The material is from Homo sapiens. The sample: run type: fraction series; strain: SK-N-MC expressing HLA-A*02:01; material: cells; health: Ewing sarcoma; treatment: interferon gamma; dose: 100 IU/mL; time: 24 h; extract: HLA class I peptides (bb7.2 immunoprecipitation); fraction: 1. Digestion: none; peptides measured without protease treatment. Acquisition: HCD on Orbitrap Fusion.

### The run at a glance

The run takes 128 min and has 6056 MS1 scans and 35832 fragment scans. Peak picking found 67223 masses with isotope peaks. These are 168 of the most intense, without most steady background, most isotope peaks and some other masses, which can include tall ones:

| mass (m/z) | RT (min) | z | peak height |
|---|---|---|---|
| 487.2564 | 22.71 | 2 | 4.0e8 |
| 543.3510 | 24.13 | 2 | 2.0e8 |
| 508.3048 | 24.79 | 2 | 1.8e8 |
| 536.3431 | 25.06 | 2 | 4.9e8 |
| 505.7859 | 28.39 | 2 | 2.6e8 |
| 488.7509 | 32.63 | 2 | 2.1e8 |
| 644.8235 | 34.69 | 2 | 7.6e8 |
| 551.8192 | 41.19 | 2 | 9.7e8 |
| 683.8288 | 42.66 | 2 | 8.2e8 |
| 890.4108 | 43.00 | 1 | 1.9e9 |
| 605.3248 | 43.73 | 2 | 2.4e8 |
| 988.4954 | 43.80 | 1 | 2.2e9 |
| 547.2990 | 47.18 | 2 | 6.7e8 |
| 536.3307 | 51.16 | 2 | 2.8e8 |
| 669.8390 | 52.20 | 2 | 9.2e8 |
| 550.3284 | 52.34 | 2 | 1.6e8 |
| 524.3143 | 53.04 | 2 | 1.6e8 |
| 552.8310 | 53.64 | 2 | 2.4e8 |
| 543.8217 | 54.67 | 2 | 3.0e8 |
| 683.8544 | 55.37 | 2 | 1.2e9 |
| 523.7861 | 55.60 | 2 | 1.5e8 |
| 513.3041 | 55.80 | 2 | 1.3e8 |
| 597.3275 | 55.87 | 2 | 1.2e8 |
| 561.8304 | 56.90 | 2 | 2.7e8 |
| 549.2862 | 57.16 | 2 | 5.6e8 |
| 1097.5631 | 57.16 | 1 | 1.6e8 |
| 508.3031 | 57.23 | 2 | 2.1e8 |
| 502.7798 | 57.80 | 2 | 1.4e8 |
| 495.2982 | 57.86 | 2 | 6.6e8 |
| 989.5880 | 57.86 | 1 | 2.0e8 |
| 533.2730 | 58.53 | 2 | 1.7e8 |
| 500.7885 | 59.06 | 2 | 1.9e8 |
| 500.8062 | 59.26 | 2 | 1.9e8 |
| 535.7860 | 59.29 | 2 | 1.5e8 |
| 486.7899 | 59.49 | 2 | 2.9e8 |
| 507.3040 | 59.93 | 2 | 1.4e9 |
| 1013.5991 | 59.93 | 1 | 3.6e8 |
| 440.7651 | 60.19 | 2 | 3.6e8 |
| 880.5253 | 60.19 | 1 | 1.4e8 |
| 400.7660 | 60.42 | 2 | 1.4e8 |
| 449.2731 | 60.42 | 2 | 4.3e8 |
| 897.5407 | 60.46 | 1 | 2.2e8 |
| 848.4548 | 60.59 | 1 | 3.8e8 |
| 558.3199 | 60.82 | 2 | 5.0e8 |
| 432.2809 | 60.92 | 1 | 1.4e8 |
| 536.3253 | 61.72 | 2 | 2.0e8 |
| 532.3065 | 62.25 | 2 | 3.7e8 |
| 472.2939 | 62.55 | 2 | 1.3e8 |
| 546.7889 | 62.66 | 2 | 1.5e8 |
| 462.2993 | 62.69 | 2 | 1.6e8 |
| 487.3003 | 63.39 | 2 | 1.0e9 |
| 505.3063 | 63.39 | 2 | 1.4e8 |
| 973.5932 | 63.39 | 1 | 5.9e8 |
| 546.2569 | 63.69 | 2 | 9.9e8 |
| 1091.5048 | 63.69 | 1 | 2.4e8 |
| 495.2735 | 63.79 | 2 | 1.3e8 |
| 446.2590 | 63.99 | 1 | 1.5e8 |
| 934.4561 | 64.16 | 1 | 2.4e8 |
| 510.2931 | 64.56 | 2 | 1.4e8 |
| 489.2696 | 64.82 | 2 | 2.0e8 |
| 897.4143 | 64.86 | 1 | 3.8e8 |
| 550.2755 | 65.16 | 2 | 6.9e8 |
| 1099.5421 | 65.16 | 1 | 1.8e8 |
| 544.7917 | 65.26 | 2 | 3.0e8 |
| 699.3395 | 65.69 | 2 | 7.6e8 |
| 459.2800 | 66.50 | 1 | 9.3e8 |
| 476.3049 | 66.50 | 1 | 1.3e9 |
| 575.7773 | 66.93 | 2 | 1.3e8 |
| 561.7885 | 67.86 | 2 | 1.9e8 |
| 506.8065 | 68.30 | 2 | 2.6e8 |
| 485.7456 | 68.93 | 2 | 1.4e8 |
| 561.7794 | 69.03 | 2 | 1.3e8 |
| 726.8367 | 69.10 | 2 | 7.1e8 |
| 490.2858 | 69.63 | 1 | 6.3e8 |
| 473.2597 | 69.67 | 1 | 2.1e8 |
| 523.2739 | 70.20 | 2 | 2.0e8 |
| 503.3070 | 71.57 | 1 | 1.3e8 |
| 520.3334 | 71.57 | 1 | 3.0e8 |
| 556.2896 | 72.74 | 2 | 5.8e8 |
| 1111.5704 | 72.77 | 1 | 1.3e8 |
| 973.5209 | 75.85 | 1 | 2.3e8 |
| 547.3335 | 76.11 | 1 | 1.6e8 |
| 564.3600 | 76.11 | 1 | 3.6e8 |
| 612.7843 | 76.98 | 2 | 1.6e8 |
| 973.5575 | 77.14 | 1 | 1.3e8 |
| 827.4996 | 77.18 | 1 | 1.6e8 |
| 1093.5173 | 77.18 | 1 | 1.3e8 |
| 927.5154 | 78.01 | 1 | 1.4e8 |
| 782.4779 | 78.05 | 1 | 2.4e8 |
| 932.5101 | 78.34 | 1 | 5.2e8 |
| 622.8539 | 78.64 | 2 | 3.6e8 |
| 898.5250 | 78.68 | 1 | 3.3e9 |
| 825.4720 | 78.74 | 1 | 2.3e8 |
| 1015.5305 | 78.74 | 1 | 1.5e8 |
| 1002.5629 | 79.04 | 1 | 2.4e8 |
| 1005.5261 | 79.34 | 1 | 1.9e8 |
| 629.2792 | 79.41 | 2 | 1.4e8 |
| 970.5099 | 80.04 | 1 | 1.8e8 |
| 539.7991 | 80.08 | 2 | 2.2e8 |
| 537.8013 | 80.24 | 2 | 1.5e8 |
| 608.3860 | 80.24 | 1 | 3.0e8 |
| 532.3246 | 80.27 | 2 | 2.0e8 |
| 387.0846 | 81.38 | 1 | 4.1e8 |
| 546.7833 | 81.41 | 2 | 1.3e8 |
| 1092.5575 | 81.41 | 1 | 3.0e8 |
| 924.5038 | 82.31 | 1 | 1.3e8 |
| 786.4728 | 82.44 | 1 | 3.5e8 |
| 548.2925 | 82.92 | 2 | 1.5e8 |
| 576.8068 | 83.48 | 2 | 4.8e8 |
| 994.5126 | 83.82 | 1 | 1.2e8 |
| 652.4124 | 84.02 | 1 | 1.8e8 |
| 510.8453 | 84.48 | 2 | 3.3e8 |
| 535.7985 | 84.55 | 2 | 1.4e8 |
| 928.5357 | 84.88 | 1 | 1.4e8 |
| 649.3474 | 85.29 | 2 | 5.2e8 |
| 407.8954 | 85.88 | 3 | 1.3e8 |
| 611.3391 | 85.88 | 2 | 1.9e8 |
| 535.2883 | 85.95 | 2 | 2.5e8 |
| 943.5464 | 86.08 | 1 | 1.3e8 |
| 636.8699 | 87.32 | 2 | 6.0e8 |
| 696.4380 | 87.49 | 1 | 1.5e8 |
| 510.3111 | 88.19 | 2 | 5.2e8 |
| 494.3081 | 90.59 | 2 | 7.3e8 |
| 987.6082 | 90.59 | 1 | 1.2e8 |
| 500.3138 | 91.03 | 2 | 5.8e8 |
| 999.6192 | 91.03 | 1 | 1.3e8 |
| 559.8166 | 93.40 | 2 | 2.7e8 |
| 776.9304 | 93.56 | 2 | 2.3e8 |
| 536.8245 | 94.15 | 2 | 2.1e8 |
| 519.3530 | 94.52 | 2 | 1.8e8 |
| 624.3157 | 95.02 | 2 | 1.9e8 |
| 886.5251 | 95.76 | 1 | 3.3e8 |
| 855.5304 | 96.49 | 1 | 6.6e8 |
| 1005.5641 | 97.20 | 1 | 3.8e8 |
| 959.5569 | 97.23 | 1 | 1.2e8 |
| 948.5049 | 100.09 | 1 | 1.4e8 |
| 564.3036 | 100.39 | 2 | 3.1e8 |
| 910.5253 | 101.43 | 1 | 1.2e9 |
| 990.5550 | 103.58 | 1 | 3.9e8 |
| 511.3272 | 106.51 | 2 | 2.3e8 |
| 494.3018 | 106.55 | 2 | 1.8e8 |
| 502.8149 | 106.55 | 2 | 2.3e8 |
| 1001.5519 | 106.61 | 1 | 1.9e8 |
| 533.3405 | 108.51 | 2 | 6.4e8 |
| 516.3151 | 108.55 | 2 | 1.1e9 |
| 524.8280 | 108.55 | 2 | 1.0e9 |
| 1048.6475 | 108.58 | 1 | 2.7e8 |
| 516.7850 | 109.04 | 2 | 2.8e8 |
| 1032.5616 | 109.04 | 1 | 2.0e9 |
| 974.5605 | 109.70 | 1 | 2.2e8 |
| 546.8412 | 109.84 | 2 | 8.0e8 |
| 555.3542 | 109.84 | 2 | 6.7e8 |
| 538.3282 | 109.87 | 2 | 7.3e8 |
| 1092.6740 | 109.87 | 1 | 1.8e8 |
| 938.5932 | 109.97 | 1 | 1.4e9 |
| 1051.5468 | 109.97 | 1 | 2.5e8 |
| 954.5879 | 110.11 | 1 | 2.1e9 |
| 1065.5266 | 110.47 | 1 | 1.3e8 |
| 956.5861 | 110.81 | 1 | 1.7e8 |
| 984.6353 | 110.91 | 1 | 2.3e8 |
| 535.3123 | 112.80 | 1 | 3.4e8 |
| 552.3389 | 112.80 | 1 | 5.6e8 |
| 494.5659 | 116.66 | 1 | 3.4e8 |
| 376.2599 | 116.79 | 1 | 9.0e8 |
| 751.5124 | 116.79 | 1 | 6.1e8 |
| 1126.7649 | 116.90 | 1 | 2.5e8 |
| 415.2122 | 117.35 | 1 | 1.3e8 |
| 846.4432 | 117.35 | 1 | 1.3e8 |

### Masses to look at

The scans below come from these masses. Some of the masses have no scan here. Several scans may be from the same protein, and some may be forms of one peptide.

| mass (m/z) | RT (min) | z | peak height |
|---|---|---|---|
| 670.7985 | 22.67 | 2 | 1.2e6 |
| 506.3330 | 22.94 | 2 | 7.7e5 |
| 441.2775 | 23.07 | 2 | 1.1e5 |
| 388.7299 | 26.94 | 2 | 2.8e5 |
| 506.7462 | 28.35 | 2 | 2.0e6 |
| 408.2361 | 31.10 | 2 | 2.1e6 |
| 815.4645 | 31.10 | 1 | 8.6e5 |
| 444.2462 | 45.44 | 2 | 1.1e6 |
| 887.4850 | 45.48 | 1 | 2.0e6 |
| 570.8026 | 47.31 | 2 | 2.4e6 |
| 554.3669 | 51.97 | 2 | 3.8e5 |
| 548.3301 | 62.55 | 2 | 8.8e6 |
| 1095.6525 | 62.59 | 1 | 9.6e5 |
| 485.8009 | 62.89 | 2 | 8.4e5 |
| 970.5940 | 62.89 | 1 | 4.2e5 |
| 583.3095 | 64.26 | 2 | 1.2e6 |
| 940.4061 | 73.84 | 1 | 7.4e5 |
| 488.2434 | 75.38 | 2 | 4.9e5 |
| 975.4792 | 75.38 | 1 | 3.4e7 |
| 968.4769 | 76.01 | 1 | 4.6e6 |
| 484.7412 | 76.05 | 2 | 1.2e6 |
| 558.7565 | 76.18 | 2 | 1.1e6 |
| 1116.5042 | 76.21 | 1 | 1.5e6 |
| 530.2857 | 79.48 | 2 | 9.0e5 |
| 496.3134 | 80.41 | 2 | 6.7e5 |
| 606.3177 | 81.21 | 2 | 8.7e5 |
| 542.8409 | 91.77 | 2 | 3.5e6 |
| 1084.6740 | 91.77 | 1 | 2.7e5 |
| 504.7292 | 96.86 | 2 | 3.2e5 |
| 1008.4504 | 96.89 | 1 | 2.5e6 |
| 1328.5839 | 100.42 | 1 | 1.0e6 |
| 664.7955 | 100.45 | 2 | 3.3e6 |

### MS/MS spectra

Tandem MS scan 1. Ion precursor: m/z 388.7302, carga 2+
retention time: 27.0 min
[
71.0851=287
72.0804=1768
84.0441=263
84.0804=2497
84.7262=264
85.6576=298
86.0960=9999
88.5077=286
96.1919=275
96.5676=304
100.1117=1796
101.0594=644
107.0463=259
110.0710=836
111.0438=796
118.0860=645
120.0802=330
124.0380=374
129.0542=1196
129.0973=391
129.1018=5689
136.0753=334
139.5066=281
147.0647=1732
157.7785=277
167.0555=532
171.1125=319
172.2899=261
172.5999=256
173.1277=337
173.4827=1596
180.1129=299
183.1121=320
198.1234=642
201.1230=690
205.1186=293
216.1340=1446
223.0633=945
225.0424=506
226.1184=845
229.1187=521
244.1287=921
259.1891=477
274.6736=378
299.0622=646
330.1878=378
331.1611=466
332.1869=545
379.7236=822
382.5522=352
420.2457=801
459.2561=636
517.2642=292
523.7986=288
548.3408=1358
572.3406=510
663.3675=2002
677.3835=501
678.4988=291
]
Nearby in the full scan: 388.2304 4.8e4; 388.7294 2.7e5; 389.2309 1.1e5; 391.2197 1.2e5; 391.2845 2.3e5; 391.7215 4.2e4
Proposed peptide: unknown

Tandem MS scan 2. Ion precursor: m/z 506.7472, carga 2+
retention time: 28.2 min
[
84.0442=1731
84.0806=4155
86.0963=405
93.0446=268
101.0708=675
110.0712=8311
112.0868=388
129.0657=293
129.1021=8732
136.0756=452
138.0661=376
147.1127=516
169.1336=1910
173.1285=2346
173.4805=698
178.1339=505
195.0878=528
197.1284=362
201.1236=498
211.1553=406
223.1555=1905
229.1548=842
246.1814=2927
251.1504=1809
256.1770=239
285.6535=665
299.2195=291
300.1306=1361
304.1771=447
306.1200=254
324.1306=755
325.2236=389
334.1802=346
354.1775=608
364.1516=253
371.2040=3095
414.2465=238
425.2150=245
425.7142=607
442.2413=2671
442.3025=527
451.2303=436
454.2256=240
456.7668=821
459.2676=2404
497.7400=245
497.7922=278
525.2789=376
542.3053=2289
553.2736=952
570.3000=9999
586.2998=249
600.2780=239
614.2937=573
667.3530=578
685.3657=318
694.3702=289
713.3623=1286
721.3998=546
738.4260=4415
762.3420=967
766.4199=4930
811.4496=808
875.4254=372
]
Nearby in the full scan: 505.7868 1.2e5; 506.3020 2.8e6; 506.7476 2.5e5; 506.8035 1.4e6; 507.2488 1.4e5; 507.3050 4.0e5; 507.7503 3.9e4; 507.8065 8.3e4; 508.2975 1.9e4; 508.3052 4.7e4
Proposed peptide: HLAEYVHGS - 0.99
Source protein: Tripartite motif-containing protein 44 (TRIM44, Q96DX7)
Peak identities:
300.1306: y3 +HGS
762.3420: y7
875.4254: y8 +L
251.1504: b2 +HL
451.2303: b4 +AE
614.2937: b5 +Y
713.3623: b6 +V
425.7142: b7(2+) +H
454.2256: b8(2+) +G
304.1771: b3-18
223.1555: a2
586.2998: a5
685.3657: a6
497.7400: precursor-18(2+)
364.1516: int AEY
84.0442: Imm-E-18
86.0963: Imm-L/I
110.0712: Imm-H
136.0756: Imm-Y
Looks chimeric with: RVDAQPVKV, charge 2, m/z 506.30; its peaks: y2 246.1814, b2 256.1770, b3 371.2040, b4 442.2413, y4 442.3025, b5 570.3000, b6 667.3530, b7 766.4199

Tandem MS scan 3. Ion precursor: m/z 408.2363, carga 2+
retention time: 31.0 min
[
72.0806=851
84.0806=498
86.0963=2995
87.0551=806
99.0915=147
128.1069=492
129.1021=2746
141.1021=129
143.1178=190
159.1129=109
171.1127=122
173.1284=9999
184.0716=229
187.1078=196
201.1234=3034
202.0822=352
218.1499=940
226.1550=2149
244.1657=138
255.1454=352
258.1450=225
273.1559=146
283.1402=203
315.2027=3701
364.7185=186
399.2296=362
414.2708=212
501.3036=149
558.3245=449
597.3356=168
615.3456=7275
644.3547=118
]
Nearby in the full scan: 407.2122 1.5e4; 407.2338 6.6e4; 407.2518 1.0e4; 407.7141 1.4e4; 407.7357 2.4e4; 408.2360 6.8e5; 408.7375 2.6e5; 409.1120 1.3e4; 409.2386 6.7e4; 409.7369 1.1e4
Proposed peptide: SLGGSVPKA - 0.99
Source protein: Ras-responsive element-binding protein 1 (RREB1, Q92766)
Peak identities:
218.1499: y2 +KA
315.2027: y3 +P
414.2708: y4 +V
501.3036: y5 +S
558.3245: y6 +G
615.3456: y7 +G
364.7185: y8(2+) +L
201.1234: b2 +SL
258.1450: b3 +G
597.3356: y7-18
173.1284: a2
399.2296: precursor-18(2+)
143.1178: int LG-28
159.1129: int SV-28
171.1127: int LG
184.0716: int GGS-18
187.1078: int SV
202.0822: int GGS
226.1550: int PK
72.0806: Imm-V
84.0806: Imm-K-17
86.0963: Imm-L/I

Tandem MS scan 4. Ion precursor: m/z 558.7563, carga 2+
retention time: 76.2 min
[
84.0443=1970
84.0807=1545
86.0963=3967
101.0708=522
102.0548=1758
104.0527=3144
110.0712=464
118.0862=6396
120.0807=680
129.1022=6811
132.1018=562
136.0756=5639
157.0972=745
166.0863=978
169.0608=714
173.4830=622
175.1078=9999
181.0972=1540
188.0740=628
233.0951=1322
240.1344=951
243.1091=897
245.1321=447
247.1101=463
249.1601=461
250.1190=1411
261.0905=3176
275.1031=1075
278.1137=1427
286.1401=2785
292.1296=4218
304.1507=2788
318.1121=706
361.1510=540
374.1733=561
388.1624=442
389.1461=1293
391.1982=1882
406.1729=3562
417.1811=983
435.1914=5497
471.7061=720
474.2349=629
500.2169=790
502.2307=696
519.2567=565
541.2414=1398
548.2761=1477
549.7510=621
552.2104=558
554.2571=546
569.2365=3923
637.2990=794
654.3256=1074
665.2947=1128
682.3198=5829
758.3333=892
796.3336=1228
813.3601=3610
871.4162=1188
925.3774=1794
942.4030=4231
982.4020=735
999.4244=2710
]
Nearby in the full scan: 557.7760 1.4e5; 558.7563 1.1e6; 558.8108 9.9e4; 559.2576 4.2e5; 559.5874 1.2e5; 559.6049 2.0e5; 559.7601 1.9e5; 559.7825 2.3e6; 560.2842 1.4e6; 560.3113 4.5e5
Proposed peptide: YQNYIMEGV - 0.99
Source protein: E3 ubiquitin-protein ligase RNF114 (RNF114, Q9Y508)
Peak identities:
118.0862: y1 +V
175.1078: y2 +G
304.1507: y3 +E
435.1914: y4 +M
548.2761: y5 +I
292.1296: b2 +YQ
406.1729: b3 +N
569.2365: b4 +Y
682.3198: b5 +I
813.3601: b6 +M
942.4030: b7 +E
999.4244: b8 +G
157.0972: y2-18
286.1401: y3-18
417.1811: y4-18
275.1031: b2-17
388.1624: b3-18
389.1461: b3-17
552.2104: b4-17
665.2947: b5-17
796.3336: b6-17
925.3774: b7-17
982.4020: b8-17
541.2414: a4
654.3256: a5
549.7510: precursor-18(2+)
233.0951: int ME-28
243.1091: int QN
245.1321: int IM
250.1190: int NY-28
261.0905: int ME
278.1137: int NY
318.1121: int MEG
374.1733: int IME
391.1982: int NYI
519.2567: int QNYI
84.0443: Imm-E-18
86.0963: Imm-L/I
101.0708: Imm-Q
102.0548: Imm-E
104.0527: Imm-M
136.0756: Imm-Y

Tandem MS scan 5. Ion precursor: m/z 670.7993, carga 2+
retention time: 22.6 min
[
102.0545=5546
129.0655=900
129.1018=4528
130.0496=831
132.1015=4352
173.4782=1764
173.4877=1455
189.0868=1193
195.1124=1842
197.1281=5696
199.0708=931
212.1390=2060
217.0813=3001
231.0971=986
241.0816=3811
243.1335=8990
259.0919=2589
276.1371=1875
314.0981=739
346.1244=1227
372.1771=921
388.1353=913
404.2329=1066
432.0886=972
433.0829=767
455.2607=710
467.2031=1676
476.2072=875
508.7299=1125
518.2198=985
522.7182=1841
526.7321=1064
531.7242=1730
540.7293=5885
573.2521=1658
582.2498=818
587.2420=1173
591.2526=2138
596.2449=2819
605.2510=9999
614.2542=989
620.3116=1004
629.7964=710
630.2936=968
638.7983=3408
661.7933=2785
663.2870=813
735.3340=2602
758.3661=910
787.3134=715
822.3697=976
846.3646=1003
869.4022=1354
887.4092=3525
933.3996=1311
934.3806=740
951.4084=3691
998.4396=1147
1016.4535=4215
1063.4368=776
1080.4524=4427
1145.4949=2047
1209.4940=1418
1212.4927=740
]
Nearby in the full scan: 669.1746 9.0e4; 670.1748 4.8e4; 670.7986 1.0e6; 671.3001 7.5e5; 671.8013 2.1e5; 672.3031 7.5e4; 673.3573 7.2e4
Proposed peptide: KM[Oxidation]KDTDSEEEI - 0.99
Source protein: Calmodulin-1 (CALM1, P0DP23)
Peak identities:
132.1015: y1 +I
1212.4927: y10
276.1371: b2 +KM[Oxidation]
404.2329: b3 +K
620.3116: b5 +DT
735.3340: b6 +D
822.3697: b7 +S
951.4084: b8 +E
476.2072: b8(2+)
1080.4524: b9 +E
540.7293: b9(2+)
1209.4940: b10 +E
605.2510: b10(2+)
243.1335: y2-18
372.1771: y3-18
212.1390: b2-64
455.2607: b4-64
758.3661: b7-64
887.4092: b8-64
933.3996: b8-18
934.3806: b8-17
467.2031: b8-18(2+)
1016.4535: b9-64
531.7242: b9-18(2+)
1145.4949: b10-64
596.2449: b10-18(2+)
638.7983: precursor-64(2+)
661.7933: precursor-18(2+)
189.0868: int DT-28
199.0708: int DT-18
217.0813: int DT
231.0971: int EE-28
241.0816: int EE-18
259.0919: int EE
346.1244: int SEE
388.1353: int EEE
102.0545: Imm-E

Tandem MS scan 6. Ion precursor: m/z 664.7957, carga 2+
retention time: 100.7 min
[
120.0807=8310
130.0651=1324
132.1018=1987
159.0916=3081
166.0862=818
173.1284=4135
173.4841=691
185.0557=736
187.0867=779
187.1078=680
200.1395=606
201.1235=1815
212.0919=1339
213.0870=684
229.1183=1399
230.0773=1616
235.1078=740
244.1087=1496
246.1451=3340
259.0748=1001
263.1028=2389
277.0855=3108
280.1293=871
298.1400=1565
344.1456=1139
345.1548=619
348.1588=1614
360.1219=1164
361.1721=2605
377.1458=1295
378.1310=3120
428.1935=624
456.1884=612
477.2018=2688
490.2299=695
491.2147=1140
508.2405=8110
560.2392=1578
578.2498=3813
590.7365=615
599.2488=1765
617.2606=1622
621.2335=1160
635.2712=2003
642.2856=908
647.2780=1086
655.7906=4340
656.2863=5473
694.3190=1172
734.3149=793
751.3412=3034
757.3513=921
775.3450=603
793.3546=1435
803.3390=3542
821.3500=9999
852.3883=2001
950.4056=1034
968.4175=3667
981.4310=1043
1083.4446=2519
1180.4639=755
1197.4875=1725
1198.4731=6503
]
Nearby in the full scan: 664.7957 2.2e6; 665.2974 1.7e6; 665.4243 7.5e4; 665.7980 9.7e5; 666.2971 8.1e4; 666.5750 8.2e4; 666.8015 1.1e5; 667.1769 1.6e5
Proposed peptide: SLM[Oxidation]ETGWFDNL - 0.99
Source protein: Serrate RNA effector molecule homolog (SRRT, Q9BXP5)
Peak identities:
132.1018: y1 +L
246.1451: y2 +N
361.1721: y3 +D
508.2405: y4 +F
694.3190: y5 +W
751.3412: y6 +G
852.3883: y7 +T
981.4310: y8 +E
201.1235: b2 +SL
348.1588: b3 +M[Oxidation]
477.2018: b4 +E
578.2498: b5 +T
635.2712: b6 +G
821.3500: b7 +W
968.4175: b8 +F
1083.4446: b9 +D
1197.4875: b10 +N
229.1183: y2-17
344.1456: y3-17
490.2299: y4-18
491.2147: y4-17
734.3149: y6-17
560.2392: b5-18
617.2606: b6-18
757.3513: b7-64
803.3390: b7-18
950.4056: b8-18
1180.4639: b10-17
173.1284: a2
793.3546: a7
655.7906: precursor-18(2+)
656.2863: precursor-17(2+)
230.0773: int DN
235.1078: int FD-28
244.1087: int GW
259.0748: int M[Oxidation]E-18
263.1028: int FD
277.0855: int M[Oxidation]E
345.1548: int TGW
360.1219: int M[Oxidation]ET-18
377.1458: int FDN
378.1310: int M[Oxidation]ET
120.0807: Imm-F
159.0916: Imm-W

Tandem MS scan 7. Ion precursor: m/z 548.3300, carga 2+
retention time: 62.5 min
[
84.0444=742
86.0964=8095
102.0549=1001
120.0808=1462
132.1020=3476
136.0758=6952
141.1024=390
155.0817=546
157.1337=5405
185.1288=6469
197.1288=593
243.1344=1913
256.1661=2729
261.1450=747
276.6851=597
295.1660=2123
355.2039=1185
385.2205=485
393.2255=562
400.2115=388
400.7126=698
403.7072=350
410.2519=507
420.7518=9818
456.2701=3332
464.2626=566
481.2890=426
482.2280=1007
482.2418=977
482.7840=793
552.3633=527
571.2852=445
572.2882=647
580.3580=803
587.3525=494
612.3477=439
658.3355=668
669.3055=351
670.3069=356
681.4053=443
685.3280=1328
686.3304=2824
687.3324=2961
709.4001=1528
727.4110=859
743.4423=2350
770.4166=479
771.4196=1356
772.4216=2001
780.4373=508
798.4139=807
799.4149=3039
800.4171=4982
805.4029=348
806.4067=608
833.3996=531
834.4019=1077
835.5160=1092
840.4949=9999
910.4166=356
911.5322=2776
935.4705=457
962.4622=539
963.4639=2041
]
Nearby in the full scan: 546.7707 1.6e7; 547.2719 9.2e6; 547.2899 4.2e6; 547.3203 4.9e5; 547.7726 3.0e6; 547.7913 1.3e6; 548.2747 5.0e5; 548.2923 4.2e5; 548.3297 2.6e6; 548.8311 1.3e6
Proposed peptide: ALAPGVRAVEL - 0.99
Source protein: E3 ubiquitin-protein ligase RNF114 (RNF114, Q9Y508)
Peak identities:
132.1020: y1 +L
261.1450: y2 +E
587.3525: y5 +RAV
743.4423: y7 +GV
840.4949: y8 +P
420.7518: y8(2+)
911.5322: y9 +A
456.2701: y9(2+)
185.1288: b2 +AL
256.1661: b3 +A
835.5160: b9
482.7840: b10(2+) +E
243.1344: y2-18
157.1337: a2
155.0817: int PG
410.2519: int PGVR
481.2890: int PGVRA
580.3580: int PGVRAV
84.0444: Imm-E-18
86.0964: Imm-L/I
102.0549: Imm-E
Looks chimeric with: RLDGENIYI, charge 2, m/z 546.79; its peaks: y2 295.1660, b3 385.2205, b5 571.2852, b6 685.3280, b7 798.4139

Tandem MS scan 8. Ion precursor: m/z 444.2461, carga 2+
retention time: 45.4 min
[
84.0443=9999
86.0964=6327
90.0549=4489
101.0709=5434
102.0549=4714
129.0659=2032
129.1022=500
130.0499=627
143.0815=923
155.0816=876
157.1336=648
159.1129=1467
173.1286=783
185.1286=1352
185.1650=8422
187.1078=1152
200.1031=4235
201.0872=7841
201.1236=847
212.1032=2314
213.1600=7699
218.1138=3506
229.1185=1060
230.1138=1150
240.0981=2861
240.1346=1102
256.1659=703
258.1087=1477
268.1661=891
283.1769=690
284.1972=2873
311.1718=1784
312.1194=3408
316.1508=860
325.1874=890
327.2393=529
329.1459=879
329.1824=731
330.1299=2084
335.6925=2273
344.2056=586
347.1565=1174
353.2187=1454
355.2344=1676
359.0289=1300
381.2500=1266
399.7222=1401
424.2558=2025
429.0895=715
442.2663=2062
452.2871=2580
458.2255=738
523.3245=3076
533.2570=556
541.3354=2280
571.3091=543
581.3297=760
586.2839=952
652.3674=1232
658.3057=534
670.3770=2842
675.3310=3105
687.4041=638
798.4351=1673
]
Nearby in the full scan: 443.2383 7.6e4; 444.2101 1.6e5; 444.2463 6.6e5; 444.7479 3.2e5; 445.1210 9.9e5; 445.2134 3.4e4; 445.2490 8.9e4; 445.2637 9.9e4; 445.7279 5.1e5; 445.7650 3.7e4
Proposed peptide: VLAASVEQA - 0.98
Source protein: Catenin alpha-1 (CTNNA1, P35221) (or a close relative)
Peak identities:
90.0549: y1 +A
218.1138: y2 +Q
347.1565: y3 +E
533.2570: y5 +SV
675.3310: y7 +AA
213.1600: b2 +VL
284.1972: b3 +A
355.2344: b4 +A
442.2663: b5 +S
541.3354: b6 +V
670.3770: b7 +E
798.4351: b8 +Q
200.1031: y2-18
201.0872: y2-17
329.1459: y3-18
330.1299: y3-17
586.2839: y6-18
658.3057: y7-17
424.2558: b5-18
523.3245: b6-18
652.3674: b7-18
185.1650: a2
327.2393: a4
143.0815: int AA
157.1336: int LA-28
159.1129: int SV-28
185.1286: int LA
187.1078: int SV
201.1236: int VE-28
212.1032: int AAS-18
229.1185: int VE
230.1138: int AAS
240.0981: int EQ-18
256.1659: int LAA
258.1087: int EQ
316.1508: int SVE
329.1824: int AASV
84.0443: Imm-E-18
86.0964: Imm-L/I
101.0709: Imm-Q
102.0549: Imm-E

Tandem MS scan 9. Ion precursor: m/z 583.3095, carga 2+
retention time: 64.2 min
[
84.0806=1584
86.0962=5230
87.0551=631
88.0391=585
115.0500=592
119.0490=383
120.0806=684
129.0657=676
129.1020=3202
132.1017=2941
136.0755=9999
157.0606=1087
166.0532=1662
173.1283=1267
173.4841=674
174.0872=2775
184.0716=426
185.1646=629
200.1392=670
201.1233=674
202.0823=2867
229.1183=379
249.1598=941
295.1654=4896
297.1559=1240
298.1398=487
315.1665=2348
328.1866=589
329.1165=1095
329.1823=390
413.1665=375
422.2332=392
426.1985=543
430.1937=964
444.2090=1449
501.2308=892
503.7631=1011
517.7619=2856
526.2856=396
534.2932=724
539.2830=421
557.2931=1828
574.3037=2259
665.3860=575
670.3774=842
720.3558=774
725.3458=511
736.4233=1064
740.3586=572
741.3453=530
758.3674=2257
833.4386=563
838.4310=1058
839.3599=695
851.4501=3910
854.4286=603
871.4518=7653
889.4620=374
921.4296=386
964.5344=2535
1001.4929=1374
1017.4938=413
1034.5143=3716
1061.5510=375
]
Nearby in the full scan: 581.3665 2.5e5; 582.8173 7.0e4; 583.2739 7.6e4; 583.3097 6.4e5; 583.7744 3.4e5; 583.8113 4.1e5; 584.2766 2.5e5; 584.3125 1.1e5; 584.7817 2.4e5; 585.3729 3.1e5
Proposed peptide: NSLDAKEIYL - 0.99
Source protein: DnaJ homolog subfamily C member 10 (DNAJC10, Q8IXB1)
Peak identities:
132.1017: y1 +L
295.1654: y2 +Y
665.3860: y5 +KEI
736.4233: y6 +A
851.4501: y7 +D
964.5344: y8 +L
526.2856: y9(2+) +S
202.0823: b2 +NS
315.1665: b3 +L
430.1937: b4 +D
501.2308: b5 +A
758.3674: b7 +KE
871.4518: b8 +I
1034.5143: b9 +Y
517.7619: b9(2+)
833.4386: y7-18
184.0716: b2-18
297.1559: b3-18
298.1398: b3-17
413.1665: b4-17
740.3586: b7-18
741.3453: b7-17
854.4286: b8-17
1017.4938: b9-17
87.0551: a1
174.0872: a2
574.3037: precursor-18(2+)
173.1283: int SL-28
200.1392: int AK
201.1233: int SL
229.1183: int LD
329.1823: int AKE
444.2090: int DAKE
534.2932: int KEIY
84.0806: Imm-K-17
86.0962: Imm-L/I
88.0391: Imm-D
136.0755: Imm-Y

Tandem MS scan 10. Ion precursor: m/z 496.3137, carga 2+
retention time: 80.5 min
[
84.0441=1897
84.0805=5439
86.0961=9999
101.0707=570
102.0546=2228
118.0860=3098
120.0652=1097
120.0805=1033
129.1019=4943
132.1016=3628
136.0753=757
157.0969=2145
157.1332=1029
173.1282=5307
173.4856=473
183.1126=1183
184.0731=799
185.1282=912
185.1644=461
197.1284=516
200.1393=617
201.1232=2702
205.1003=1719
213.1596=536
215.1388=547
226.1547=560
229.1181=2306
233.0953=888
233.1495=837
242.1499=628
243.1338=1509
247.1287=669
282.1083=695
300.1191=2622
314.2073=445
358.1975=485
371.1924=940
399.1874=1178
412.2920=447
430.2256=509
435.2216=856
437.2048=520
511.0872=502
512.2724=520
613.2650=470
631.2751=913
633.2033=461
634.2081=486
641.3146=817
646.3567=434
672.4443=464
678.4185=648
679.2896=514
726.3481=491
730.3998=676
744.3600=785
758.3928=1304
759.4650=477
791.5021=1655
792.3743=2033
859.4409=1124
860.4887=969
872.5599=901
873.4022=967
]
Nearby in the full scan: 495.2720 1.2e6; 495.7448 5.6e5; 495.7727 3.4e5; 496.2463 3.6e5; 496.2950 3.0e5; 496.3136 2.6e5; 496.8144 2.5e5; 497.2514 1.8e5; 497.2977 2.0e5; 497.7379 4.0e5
Proposed peptide: SLLAKVFIT - 0.98
Source protein: Non-homologous end-joining factor 1 (NHEJ1, Q9H9Q4)
Peak identities:
120.0652: y1 +T
233.1495: y2 +I
678.4185: y6
791.5021: y7 +L
201.1232: b2 +SL
314.2073: b3 +L
872.5599: b8
102.0546: y1-18
215.1388: y2-18
183.1126: b2-18
173.1282: a2
412.2920: int LAKV
84.0805: Imm-K-17
86.0961: Imm-L/I
120.0805: Imm-F

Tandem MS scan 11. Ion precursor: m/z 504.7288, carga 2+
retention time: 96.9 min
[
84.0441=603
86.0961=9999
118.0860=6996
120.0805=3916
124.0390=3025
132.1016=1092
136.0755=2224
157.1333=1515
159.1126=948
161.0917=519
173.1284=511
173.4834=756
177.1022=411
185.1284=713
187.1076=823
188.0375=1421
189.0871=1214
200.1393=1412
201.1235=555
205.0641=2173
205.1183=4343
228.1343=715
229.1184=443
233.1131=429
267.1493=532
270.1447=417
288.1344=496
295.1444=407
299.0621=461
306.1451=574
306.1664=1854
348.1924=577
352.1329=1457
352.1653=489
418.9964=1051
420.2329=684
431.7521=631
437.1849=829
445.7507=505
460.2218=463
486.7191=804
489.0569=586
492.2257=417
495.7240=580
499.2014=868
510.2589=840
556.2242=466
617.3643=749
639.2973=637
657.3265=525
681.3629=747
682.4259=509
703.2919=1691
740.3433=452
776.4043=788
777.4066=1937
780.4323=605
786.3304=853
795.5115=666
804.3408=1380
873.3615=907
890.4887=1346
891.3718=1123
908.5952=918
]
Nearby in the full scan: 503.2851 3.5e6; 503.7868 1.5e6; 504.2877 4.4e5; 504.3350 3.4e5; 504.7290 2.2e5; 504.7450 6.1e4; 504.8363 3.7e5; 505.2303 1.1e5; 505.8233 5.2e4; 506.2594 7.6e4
Proposed peptide: GM[Oxidation]FFGFTSV - 0.99
Source protein: Solute carrier family 15 member 3 (SLC15A3, Q8IY34)
Peak identities:
118.0860: y1 +V
205.1183: y2 +S
306.1664: y3 +T
510.2589: y5 +GF
657.3265: y6 +F
205.0641: b2 +GM[Oxidation]
352.1329: b3 +F
499.2014: b4 +F
556.2242: b5 +G
703.2919: b6 +F
804.3408: b7 +T
891.3718: b8 +S
187.1076: y2-18
288.1344: b3-64
492.2257: b5-64
639.2973: b6-64
740.3433: b7-64
786.3304: b7-18
873.3615: b8-18
495.7240: precursor-18(2+)
306.1451: int GFT
352.1653: int FFG
120.0805: Imm-F

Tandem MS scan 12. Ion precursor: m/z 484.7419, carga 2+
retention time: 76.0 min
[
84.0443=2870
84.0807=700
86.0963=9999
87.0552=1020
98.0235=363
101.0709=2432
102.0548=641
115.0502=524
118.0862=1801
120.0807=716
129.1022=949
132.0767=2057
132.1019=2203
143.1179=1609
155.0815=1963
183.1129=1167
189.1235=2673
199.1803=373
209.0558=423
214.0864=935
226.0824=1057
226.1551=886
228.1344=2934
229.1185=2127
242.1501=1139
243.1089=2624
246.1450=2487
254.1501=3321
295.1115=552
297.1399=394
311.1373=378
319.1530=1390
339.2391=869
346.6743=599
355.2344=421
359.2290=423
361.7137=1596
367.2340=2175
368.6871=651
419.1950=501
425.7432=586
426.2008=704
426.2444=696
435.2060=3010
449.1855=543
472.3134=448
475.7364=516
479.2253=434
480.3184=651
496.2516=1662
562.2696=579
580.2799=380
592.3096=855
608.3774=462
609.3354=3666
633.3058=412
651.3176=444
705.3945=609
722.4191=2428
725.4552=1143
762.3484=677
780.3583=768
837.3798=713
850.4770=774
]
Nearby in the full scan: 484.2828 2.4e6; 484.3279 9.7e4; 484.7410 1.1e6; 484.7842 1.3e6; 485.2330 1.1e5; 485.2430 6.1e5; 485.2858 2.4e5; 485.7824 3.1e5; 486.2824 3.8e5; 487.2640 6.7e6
Proposed peptide: FM[Oxidation]ATIAEGL - 0.99
Source protein: Cytokine-like nuclear factor N-PAC (GLYR1, Q49A26)
Peak identities:
132.1019: y1 +L
189.1235: y2 +G
295.1115: b2 +FM[Oxidation]
580.2799: b5 +ATI
651.3176: b6 +A
780.3583: b7 +E
837.3798: b8 +G
449.1855: b4-18
562.2696: b5-18
633.3058: b6-18
762.3484: b7-18
475.7364: precursor-18(2+)
84.0443: Imm-E-18
86.0963: Imm-L/I
102.0548: Imm-E
120.0807: Imm-F
Looks chimeric with: NQPGVLIQV, charge 2, m/z 484.28; its peaks: y1 118.0862, b2 243.1089, y2 246.1450, y3 359.2290, y4 472.3134, b5 496.2516, b6 609.3354, b7 722.4191, y7 725.4552, b8 850.4770

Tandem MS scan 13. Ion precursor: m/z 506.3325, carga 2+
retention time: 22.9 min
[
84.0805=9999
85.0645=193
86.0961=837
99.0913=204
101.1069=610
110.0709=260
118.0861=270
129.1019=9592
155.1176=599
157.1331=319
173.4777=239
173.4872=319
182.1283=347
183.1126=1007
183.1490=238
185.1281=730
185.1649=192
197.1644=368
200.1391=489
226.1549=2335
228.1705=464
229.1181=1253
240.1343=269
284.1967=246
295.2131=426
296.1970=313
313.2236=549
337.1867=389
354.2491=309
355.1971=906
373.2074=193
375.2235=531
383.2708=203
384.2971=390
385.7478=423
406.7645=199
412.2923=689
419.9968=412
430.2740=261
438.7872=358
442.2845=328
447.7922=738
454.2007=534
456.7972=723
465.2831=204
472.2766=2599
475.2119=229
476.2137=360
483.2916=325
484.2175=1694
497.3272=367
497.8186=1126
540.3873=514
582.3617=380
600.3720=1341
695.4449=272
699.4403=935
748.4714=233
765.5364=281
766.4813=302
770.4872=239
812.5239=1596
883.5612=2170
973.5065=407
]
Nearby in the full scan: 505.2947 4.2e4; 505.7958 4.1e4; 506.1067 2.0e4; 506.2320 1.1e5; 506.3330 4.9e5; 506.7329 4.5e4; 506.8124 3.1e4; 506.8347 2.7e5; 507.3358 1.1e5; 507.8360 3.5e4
Proposed peptide: KALVKPKEV - 0.99
Source protein: Large ribosomal subunit protein eL29 (RPL29, P47914)
Peak identities:
118.0861: y1 +V
375.2235: y3 +KE
472.2766: y4 +P
600.3720: y5 +K
699.4403: y6 +V
812.5239: y7 +L
406.7645: y7(2+)
883.5612: y8 +A
442.2845: y8(2+)
200.1391: b2 +KA
313.2236: b3 +L
412.2923: b4 +V
540.3873: b5 +K
765.5364: b7 +PK
383.2708: b7(2+)
447.7922: b8(2+) +E
229.1181: y2-18
582.3617: y5-18
182.1283: b2-18
183.1126: b2-17
295.2131: b3-18
296.1970: b3-17
438.7872: b8-18(2+)
101.1069: a1
384.2971: a4
497.3272: precursor-18(2+)
497.8186: precursor-17(2+)
284.1967: int ALV
337.1867: int PKE-18
354.2491: int KPK
355.1971: int PKE
483.2916: int KPKE
84.0805: Imm-K-17
86.0961: Imm-L/I

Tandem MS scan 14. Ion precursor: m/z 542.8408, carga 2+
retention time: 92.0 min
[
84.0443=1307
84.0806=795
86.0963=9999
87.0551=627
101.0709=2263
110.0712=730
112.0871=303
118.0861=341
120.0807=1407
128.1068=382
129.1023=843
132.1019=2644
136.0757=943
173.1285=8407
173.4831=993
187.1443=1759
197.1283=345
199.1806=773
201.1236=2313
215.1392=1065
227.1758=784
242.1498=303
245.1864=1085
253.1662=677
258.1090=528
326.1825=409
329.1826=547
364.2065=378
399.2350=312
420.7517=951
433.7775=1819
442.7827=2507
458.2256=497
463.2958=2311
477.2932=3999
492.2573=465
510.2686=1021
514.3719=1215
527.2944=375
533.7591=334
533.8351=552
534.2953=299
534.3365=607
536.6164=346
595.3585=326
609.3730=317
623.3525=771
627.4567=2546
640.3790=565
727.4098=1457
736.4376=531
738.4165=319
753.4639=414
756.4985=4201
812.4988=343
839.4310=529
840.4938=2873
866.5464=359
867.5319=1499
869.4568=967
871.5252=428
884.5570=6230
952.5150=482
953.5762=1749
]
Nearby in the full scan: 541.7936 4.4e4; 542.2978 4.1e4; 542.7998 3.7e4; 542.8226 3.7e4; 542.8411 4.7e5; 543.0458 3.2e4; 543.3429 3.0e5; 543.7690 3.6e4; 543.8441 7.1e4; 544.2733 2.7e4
Proposed peptide: SLQELRLLL - 0.99
Source protein: Transcription cofactor HES-6 (HES6, Q96HZ4)
Peak identities:
132.1019: y1 +L
245.1864: y2 +L
514.3719: y4 +RL
627.4567: y5 +L
756.4985: y6 +E
884.5570: y7 +Q
442.7827: y7(2+)
201.1236: b2 +SL
329.1826: b3 +Q
458.2256: b4 +E
727.4098: b6 +LR
364.2065: b6(2+)
840.4938: b7 +L
420.7517: b7(2+)
953.5762: b8 +L
477.2932: b8(2+)
227.1758: y2-18
866.5464: y7-18
867.5319: y7-17
433.7775: y7-18(2+)
173.1285: a2
812.4988: a7
533.8351: precursor-18(2+)
242.1498: int LQ
258.1090: int QE
399.2350: int ELR
527.2944: int QELR
84.0443: Imm-E-18
86.0963: Imm-L/I
101.0709: Imm-Q
112.0871: Imm-R-17
534.3365: precursor-18(2+)+i

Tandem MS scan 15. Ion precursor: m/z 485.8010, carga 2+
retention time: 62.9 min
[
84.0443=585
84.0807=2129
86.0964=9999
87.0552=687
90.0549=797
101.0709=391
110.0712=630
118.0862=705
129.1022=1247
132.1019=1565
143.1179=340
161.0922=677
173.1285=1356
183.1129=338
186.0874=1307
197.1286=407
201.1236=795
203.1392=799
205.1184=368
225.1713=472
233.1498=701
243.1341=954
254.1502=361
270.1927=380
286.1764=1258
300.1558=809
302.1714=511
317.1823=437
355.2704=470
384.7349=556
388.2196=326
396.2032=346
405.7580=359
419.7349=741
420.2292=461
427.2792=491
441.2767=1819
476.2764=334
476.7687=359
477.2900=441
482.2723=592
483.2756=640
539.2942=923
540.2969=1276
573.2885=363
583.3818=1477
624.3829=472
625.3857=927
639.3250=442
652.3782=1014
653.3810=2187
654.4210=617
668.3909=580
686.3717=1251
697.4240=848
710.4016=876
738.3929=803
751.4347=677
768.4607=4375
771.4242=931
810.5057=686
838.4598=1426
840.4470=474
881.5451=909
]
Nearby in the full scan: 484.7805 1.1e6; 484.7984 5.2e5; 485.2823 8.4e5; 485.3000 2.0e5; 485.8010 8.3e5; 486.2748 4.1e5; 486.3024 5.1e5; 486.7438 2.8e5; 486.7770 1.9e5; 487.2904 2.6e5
Proposed peptide: KLIEVANLA - 0.99
Source protein: Catenin alpha-1 (CTNNA1, P35221)
Peak identities:
90.0549: y1 +A
203.1392: y2 +L
317.1823: y3 +N
388.2196: y4 +A
355.2704: b3 +KLI
583.3818: b5 +EV
654.4210: b6 +A
768.4607: b7 +N
384.7349: b7(2+)
881.5451: b8 +L
441.2767: b8(2+)
300.1558: y3-17
751.4347: b7-17
477.2900: precursor-17(2+)
84.0443: Imm-E-18
84.0807: Imm-K-17
86.0964: Imm-L/I
87.0552: Imm-N

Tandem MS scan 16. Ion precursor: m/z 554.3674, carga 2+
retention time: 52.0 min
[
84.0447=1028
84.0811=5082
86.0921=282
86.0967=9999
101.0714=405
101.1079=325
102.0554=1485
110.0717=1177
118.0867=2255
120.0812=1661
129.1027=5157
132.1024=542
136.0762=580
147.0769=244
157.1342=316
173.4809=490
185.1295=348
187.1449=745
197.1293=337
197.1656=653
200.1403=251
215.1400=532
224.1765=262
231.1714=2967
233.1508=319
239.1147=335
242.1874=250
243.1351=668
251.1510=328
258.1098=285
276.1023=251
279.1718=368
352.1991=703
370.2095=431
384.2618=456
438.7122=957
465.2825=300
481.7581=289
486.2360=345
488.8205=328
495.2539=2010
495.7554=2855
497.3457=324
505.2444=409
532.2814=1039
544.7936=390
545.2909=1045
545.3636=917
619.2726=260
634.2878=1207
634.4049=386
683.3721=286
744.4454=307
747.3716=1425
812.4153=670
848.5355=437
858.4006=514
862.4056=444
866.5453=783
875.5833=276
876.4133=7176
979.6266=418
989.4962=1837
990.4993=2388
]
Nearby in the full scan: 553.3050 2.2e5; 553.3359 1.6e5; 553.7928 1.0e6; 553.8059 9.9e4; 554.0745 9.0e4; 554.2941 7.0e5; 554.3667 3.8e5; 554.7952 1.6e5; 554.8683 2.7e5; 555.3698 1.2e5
Proposed peptide: KLAAKLIHTL - 0.99
Source protein: Serrate RNA effector molecule homolog (SRRT, Q9BXP5)
Peak identities:
132.1024: y1 +L
233.1508: y2 +T
370.2095: y3 +H
866.5453: y8
979.6266: y9 +L
242.1874: b2 +KL
384.2618: b4 +AA
875.5833: b8
488.8205: b9(2+) +T
215.1400: y2-18
352.1991: y3-18
465.2825: y4-18
848.5355: y8-18
224.1765: b2-18
101.1079: a1
545.3636: precursor-18(2+)
84.0811: Imm-K-17
86.0967: Imm-L/I
110.0717: Imm-H

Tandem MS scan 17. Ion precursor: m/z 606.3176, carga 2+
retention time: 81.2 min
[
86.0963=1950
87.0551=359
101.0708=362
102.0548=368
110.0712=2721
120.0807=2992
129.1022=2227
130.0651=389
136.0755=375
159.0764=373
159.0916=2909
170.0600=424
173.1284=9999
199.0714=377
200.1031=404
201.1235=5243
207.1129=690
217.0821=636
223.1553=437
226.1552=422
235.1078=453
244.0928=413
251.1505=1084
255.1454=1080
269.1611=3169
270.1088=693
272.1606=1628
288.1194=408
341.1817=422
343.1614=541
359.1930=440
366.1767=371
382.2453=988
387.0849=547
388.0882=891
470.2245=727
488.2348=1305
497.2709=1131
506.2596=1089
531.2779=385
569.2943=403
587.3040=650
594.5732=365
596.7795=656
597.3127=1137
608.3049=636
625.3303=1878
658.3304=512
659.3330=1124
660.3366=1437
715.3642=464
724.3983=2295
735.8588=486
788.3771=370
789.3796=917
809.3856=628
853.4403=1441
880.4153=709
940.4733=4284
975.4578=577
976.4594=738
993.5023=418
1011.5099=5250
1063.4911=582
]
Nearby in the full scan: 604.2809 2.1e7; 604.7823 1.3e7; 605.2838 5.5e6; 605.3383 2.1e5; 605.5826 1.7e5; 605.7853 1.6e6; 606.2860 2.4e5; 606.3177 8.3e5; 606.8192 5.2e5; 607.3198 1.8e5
Proposed peptide: SLASEVQDLHL - 0.99
Source protein: Membrane-bound acylglycerophosphatidylinositol O-acyltransferase MBOAT7 (MBOAT7, Q96N66)
Peak identities:
269.1611: y2 +HL
382.2453: y3 +L
497.2709: y4 +D
625.3303: y5 +Q
724.3983: y6 +V
853.4403: y7 +E
940.4733: y8 +S
1011.5099: y9 +A
506.2596: y9(2+)
201.1235: b2 +SL
272.1606: b3 +A
359.1930: b4 +S
488.2348: b5 +E
587.3040: b6 +V
715.3642: b7 +Q
251.1505: y2-18
608.3049: y5-17
993.5023: y9-18
341.1817: b4-18
470.2245: b5-18
569.2943: b6-18
173.1284: a2
597.3127: precursor-18(2+)
159.0764: int AS
199.0714: int SE-18
217.0821: int SE
244.0928: int QD
270.1088: int ASE-18
288.1194: int ASE
343.1614: int VQD
366.1767: int DLH
86.0963: Imm-L/I
101.0708: Imm-Q
102.0548: Imm-E
110.0712: Imm-H

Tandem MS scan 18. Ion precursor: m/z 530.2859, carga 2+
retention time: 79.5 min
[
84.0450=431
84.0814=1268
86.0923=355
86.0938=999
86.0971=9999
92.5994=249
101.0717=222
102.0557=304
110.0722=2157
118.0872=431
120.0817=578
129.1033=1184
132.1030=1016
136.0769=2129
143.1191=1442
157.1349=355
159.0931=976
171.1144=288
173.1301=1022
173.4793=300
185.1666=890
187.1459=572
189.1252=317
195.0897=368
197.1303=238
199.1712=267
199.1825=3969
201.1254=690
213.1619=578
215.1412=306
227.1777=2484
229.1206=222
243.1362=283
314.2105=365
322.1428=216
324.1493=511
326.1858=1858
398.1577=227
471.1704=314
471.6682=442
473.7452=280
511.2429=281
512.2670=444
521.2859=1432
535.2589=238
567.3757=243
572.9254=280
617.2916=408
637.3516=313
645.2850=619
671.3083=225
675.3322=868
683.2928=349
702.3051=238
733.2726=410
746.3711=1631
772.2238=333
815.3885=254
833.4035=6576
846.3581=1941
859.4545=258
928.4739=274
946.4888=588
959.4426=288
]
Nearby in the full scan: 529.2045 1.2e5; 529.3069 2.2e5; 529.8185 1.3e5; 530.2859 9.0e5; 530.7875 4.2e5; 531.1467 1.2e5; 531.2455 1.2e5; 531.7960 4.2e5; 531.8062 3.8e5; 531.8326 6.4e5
Proposed peptide: LLSAYWHGL - 0.99
Source protein: Membrane-bound acylglycerophosphatidylinositol O-acyltransferase MBOAT7 (MBOAT7, Q96N66)
Peak identities:
132.1030: y1 +L
189.1252: y2 +G
326.1858: y3 +H
512.2670: y4 +W
675.3322: y5 +Y
746.3711: y6 +A
833.4035: y7 +S
946.4888: y8 +L
473.7452: y8(2+)
227.1777: b2 +LL
314.2105: b3 +S
928.4739: b8
171.1144: y2-18
815.3885: y7-18
199.1825: a2
521.2859: precursor-18(2+)
173.1301: int LS-28
195.0897: int HG
201.1254: int LS
322.1428: int SAY
324.1493: int WH
86.0971: Imm-L/I
110.0722: Imm-H
136.0769: Imm-Y
159.0931: Imm-W

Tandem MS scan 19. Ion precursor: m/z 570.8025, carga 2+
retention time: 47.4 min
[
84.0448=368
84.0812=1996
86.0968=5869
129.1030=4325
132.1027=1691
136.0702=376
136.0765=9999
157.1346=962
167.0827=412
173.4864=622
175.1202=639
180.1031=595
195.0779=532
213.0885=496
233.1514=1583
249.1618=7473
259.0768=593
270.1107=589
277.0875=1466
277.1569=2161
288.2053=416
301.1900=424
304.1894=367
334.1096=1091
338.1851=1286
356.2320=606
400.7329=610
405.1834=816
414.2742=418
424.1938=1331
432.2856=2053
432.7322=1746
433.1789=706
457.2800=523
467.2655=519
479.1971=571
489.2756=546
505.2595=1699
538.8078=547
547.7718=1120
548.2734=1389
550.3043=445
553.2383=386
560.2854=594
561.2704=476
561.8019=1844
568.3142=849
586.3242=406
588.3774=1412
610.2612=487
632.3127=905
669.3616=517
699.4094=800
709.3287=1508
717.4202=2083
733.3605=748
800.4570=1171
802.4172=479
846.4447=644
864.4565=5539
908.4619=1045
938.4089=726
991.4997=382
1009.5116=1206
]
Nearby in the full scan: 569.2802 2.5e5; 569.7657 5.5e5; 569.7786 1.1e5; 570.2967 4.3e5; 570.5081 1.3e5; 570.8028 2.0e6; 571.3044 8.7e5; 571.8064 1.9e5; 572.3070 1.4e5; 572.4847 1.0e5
Proposed peptide: YIM[Oxidation]EGVKATI - 0.99
Source protein: E3 ubiquitin-protein ligase RNF114 (RNF114, Q9Y508)
Peak identities:
132.1027: y1 +I
233.1514: y2 +T
304.1894: y3 +A
432.2856: y4 +K
588.3774: y6 +GV
717.4202: y7 +E
864.4565: y8 +M[Oxidation]
432.7322: y8(2+)
489.2756: y9(2+) +I
277.1569: b2 +YI
424.1938: b3 +M[Oxidation]
553.2383: b4 +E
610.2612: b5 +G
709.3287: b6 +V
908.4619: b8 +KA
1009.5116: b9 +T
505.2595: b9(2+)
414.2742: y4-18
699.4094: y7-18
800.4570: y8-64
846.4447: y8-18
400.7329: y8-64(2+)
991.4997: b9-18
249.1618: a2
538.8078: precursor-64(2+)
561.8019: precursor-18(2+)
259.0768: int M[Oxidation]E-18
277.0875: int M[Oxidation]E
301.1900: int KAT
334.1096: int M[Oxidation]EG
356.2320: int GVKA
433.1789: int M[Oxidation]EGV
84.0448: Imm-E-18
84.0812: Imm-K-17
86.0968: Imm-L/I
136.0765: Imm-Y

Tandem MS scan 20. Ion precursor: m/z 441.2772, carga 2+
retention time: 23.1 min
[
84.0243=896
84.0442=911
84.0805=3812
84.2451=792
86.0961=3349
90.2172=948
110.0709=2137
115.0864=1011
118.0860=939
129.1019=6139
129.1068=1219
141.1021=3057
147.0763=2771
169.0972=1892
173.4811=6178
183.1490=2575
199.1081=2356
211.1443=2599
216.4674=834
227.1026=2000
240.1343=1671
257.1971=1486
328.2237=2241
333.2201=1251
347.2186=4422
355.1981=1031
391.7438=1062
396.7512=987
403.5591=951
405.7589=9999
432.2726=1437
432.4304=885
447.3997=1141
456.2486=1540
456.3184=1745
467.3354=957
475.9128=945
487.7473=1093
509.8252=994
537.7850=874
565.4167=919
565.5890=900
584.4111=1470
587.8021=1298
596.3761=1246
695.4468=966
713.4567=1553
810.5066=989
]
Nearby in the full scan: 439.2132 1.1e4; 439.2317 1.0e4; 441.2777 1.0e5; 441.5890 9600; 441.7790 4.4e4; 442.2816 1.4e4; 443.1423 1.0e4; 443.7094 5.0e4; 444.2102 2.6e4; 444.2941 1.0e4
Proposed peptide: APEKKPLV - 0.98
Source protein: Catenin alpha-1 (CTNNA1, P35221) (or a close relative)
Peak identities:
118.0860: y1 +V
328.2237: y3 +PL
456.3184: y4 +K
584.4111: y5 +K
713.4567: y6 +E
810.5066: y7 +P
405.7589: y7(2+)
169.0972: b2 +AP
695.4468: y6-18
396.7512: y7-18(2+)
141.1021: a2
432.2726: precursor-18(2+)
355.1981: int PEK
467.3354: int KKPL
84.0442: Imm-E-18
84.0805: Imm-K-17
86.0961: Imm-L/I

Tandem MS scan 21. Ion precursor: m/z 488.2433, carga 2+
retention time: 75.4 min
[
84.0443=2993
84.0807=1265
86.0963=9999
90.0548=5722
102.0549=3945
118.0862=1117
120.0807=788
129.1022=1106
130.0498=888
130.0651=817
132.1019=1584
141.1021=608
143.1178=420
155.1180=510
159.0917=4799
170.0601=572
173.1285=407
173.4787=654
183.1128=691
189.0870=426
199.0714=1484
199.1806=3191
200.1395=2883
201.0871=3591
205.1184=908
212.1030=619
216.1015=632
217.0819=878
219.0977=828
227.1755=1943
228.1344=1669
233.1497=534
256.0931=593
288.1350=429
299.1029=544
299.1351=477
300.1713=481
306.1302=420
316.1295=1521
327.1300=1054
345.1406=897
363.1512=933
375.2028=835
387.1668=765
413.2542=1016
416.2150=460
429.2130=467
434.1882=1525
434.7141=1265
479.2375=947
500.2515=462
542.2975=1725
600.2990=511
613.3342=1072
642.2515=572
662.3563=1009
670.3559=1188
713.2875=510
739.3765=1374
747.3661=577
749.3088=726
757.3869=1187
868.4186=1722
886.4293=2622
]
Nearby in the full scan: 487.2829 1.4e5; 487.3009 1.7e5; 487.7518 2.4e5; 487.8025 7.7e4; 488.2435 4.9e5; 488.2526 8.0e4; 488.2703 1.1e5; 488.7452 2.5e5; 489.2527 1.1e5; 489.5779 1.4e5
Proposed peptide: LLWEAGSEA - 0.99
Source protein: Protocadherin beta-5 (PCDHB5, Q9Y5E4)
Peak identities:
90.0548: y1 +A
219.0977: y2 +E
306.1302: y3 +S
363.1512: y4 +G
434.1882: y5 +A
749.3088: y7 +WE
227.1755: b2 +LL
413.2542: b3 +W
542.2975: b4 +E
613.3342: b5 +A
670.3559: b6 +G
757.3869: b7 +S
886.4293: b8 +E
201.0871: y2-18
345.1406: y4-18
739.3765: b7-18
868.4186: b8-18
199.1806: a2
479.2375: precursor-18(2+)
189.0870: int SE-28
199.0714: int SE-18
217.0819: int SE
288.1350: int WE-28
300.1713: int LW
316.1295: int WE
387.1668: int WEA
429.2130: int LWE
500.2515: int LWEA
84.0443: Imm-E-18
86.0963: Imm-L/I
102.0549: Imm-E
159.0917: Imm-W

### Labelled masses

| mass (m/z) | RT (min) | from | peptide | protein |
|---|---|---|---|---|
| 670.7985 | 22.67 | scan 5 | KM[Oxidation]KDTDSEEEI | CALM1 |
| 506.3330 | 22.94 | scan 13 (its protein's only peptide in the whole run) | KALVKPKEV | RPL29 (rests on one peptide) |
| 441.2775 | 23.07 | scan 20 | APEKKPLV | CTNNA1 (or a close relative) |
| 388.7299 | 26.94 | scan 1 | no label | - |
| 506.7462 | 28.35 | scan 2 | HLAEYVHGS | TRIM44 |
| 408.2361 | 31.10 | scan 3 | SLGGSVPKA | RREB1 |
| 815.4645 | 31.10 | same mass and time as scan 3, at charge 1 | SLGGSVPKA | RREB1 |
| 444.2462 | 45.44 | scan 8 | VLAASVEQA | CTNNA1 (or a close relative) |
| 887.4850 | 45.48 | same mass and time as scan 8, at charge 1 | VLAASVEQA | CTNNA1 (or a close relative) |
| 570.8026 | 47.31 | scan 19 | YIM[Oxidation]EGVKATI | RNF114 |
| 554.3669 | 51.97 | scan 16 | KLAAKLIHTL | SRRT |
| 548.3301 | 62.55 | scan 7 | ALAPGVRAVEL | RNF114 |
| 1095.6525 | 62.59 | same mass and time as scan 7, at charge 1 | ALAPGVRAVEL | RNF114 |
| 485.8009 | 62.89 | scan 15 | KLIEVANLA | CTNNA1 |
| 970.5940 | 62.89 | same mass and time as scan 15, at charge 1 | KLIEVANLA | CTNNA1 |
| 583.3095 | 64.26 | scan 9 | NSLDAKEIYL | DNAJC10 |
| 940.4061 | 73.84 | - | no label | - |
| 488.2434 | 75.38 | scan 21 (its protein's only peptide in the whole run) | LLWEAGSEA | PCDHB5 (rests on one peptide) |
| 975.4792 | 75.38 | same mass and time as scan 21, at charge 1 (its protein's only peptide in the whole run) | LLWEAGSEA | PCDHB5 (rests on one peptide) |
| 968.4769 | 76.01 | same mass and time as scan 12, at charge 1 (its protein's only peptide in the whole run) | FM[Oxidation]ATIAEGL | GLYR1 (rests on one peptide) |
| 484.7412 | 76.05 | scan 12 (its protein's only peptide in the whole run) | FM[Oxidation]ATIAEGL | GLYR1 (rests on one peptide) |
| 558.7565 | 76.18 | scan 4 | YQNYIMEGV | RNF114 |
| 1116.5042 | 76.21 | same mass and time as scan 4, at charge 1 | YQNYIMEGV | RNF114 |
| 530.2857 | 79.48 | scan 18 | LLSAYWHGL | MBOAT7 |
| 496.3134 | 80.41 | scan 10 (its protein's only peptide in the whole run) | SLLAKVFIT | NHEJ1 (rests on one peptide) |
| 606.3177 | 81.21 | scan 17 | SLASEVQDLHL | MBOAT7 |
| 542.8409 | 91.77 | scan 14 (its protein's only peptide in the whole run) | SLQELRLLL | HES6 (rests on one peptide) |
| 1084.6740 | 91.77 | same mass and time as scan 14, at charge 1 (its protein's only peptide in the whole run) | SLQELRLLL | HES6 (rests on one peptide) |
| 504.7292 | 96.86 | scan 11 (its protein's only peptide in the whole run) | GM[Oxidation]FFGFTSV | SLC15A3 (rests on one peptide) |
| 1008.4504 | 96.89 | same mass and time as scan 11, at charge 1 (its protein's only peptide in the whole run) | GM[Oxidation]FFGFTSV | SLC15A3 (rests on one peptide) |
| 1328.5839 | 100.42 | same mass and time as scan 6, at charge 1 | SLM[Oxidation]ETGWFDNL | SRRT |
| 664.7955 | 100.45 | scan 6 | SLM[Oxidation]ETGWFDNL | SRRT |

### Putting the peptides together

- Scans 4, 7 and 19: 3 peptides of E3 ubiquitin-protein ligase RNF114 (RNF114, Q9Y508). These scans cover residues 70-80 and 113-125 of its 228 residues.
- Scans 6 and 16: 2 peptides of Serrate RNA effector molecule homolog (SRRT, Q9BXP5). These scans cover residues 226-236 and 522-531 of its 876 residues.
- Scans 8, 15 and 20: 3 peptides of Catenin alpha-1 (CTNNA1, P35221). These scans cover residues 60-68, 429-437 and 863-870 of its 906 residues. 2 of the peptides could also come from a close relative.
- Scans 17 and 18: 2 peptides of Membrane-bound acylglycerophosphatidylinositol O-acyltransferase MBOAT7 (MBOAT7, Q96N66). These scans cover residues 114-124 and 350-358 of its 472 residues.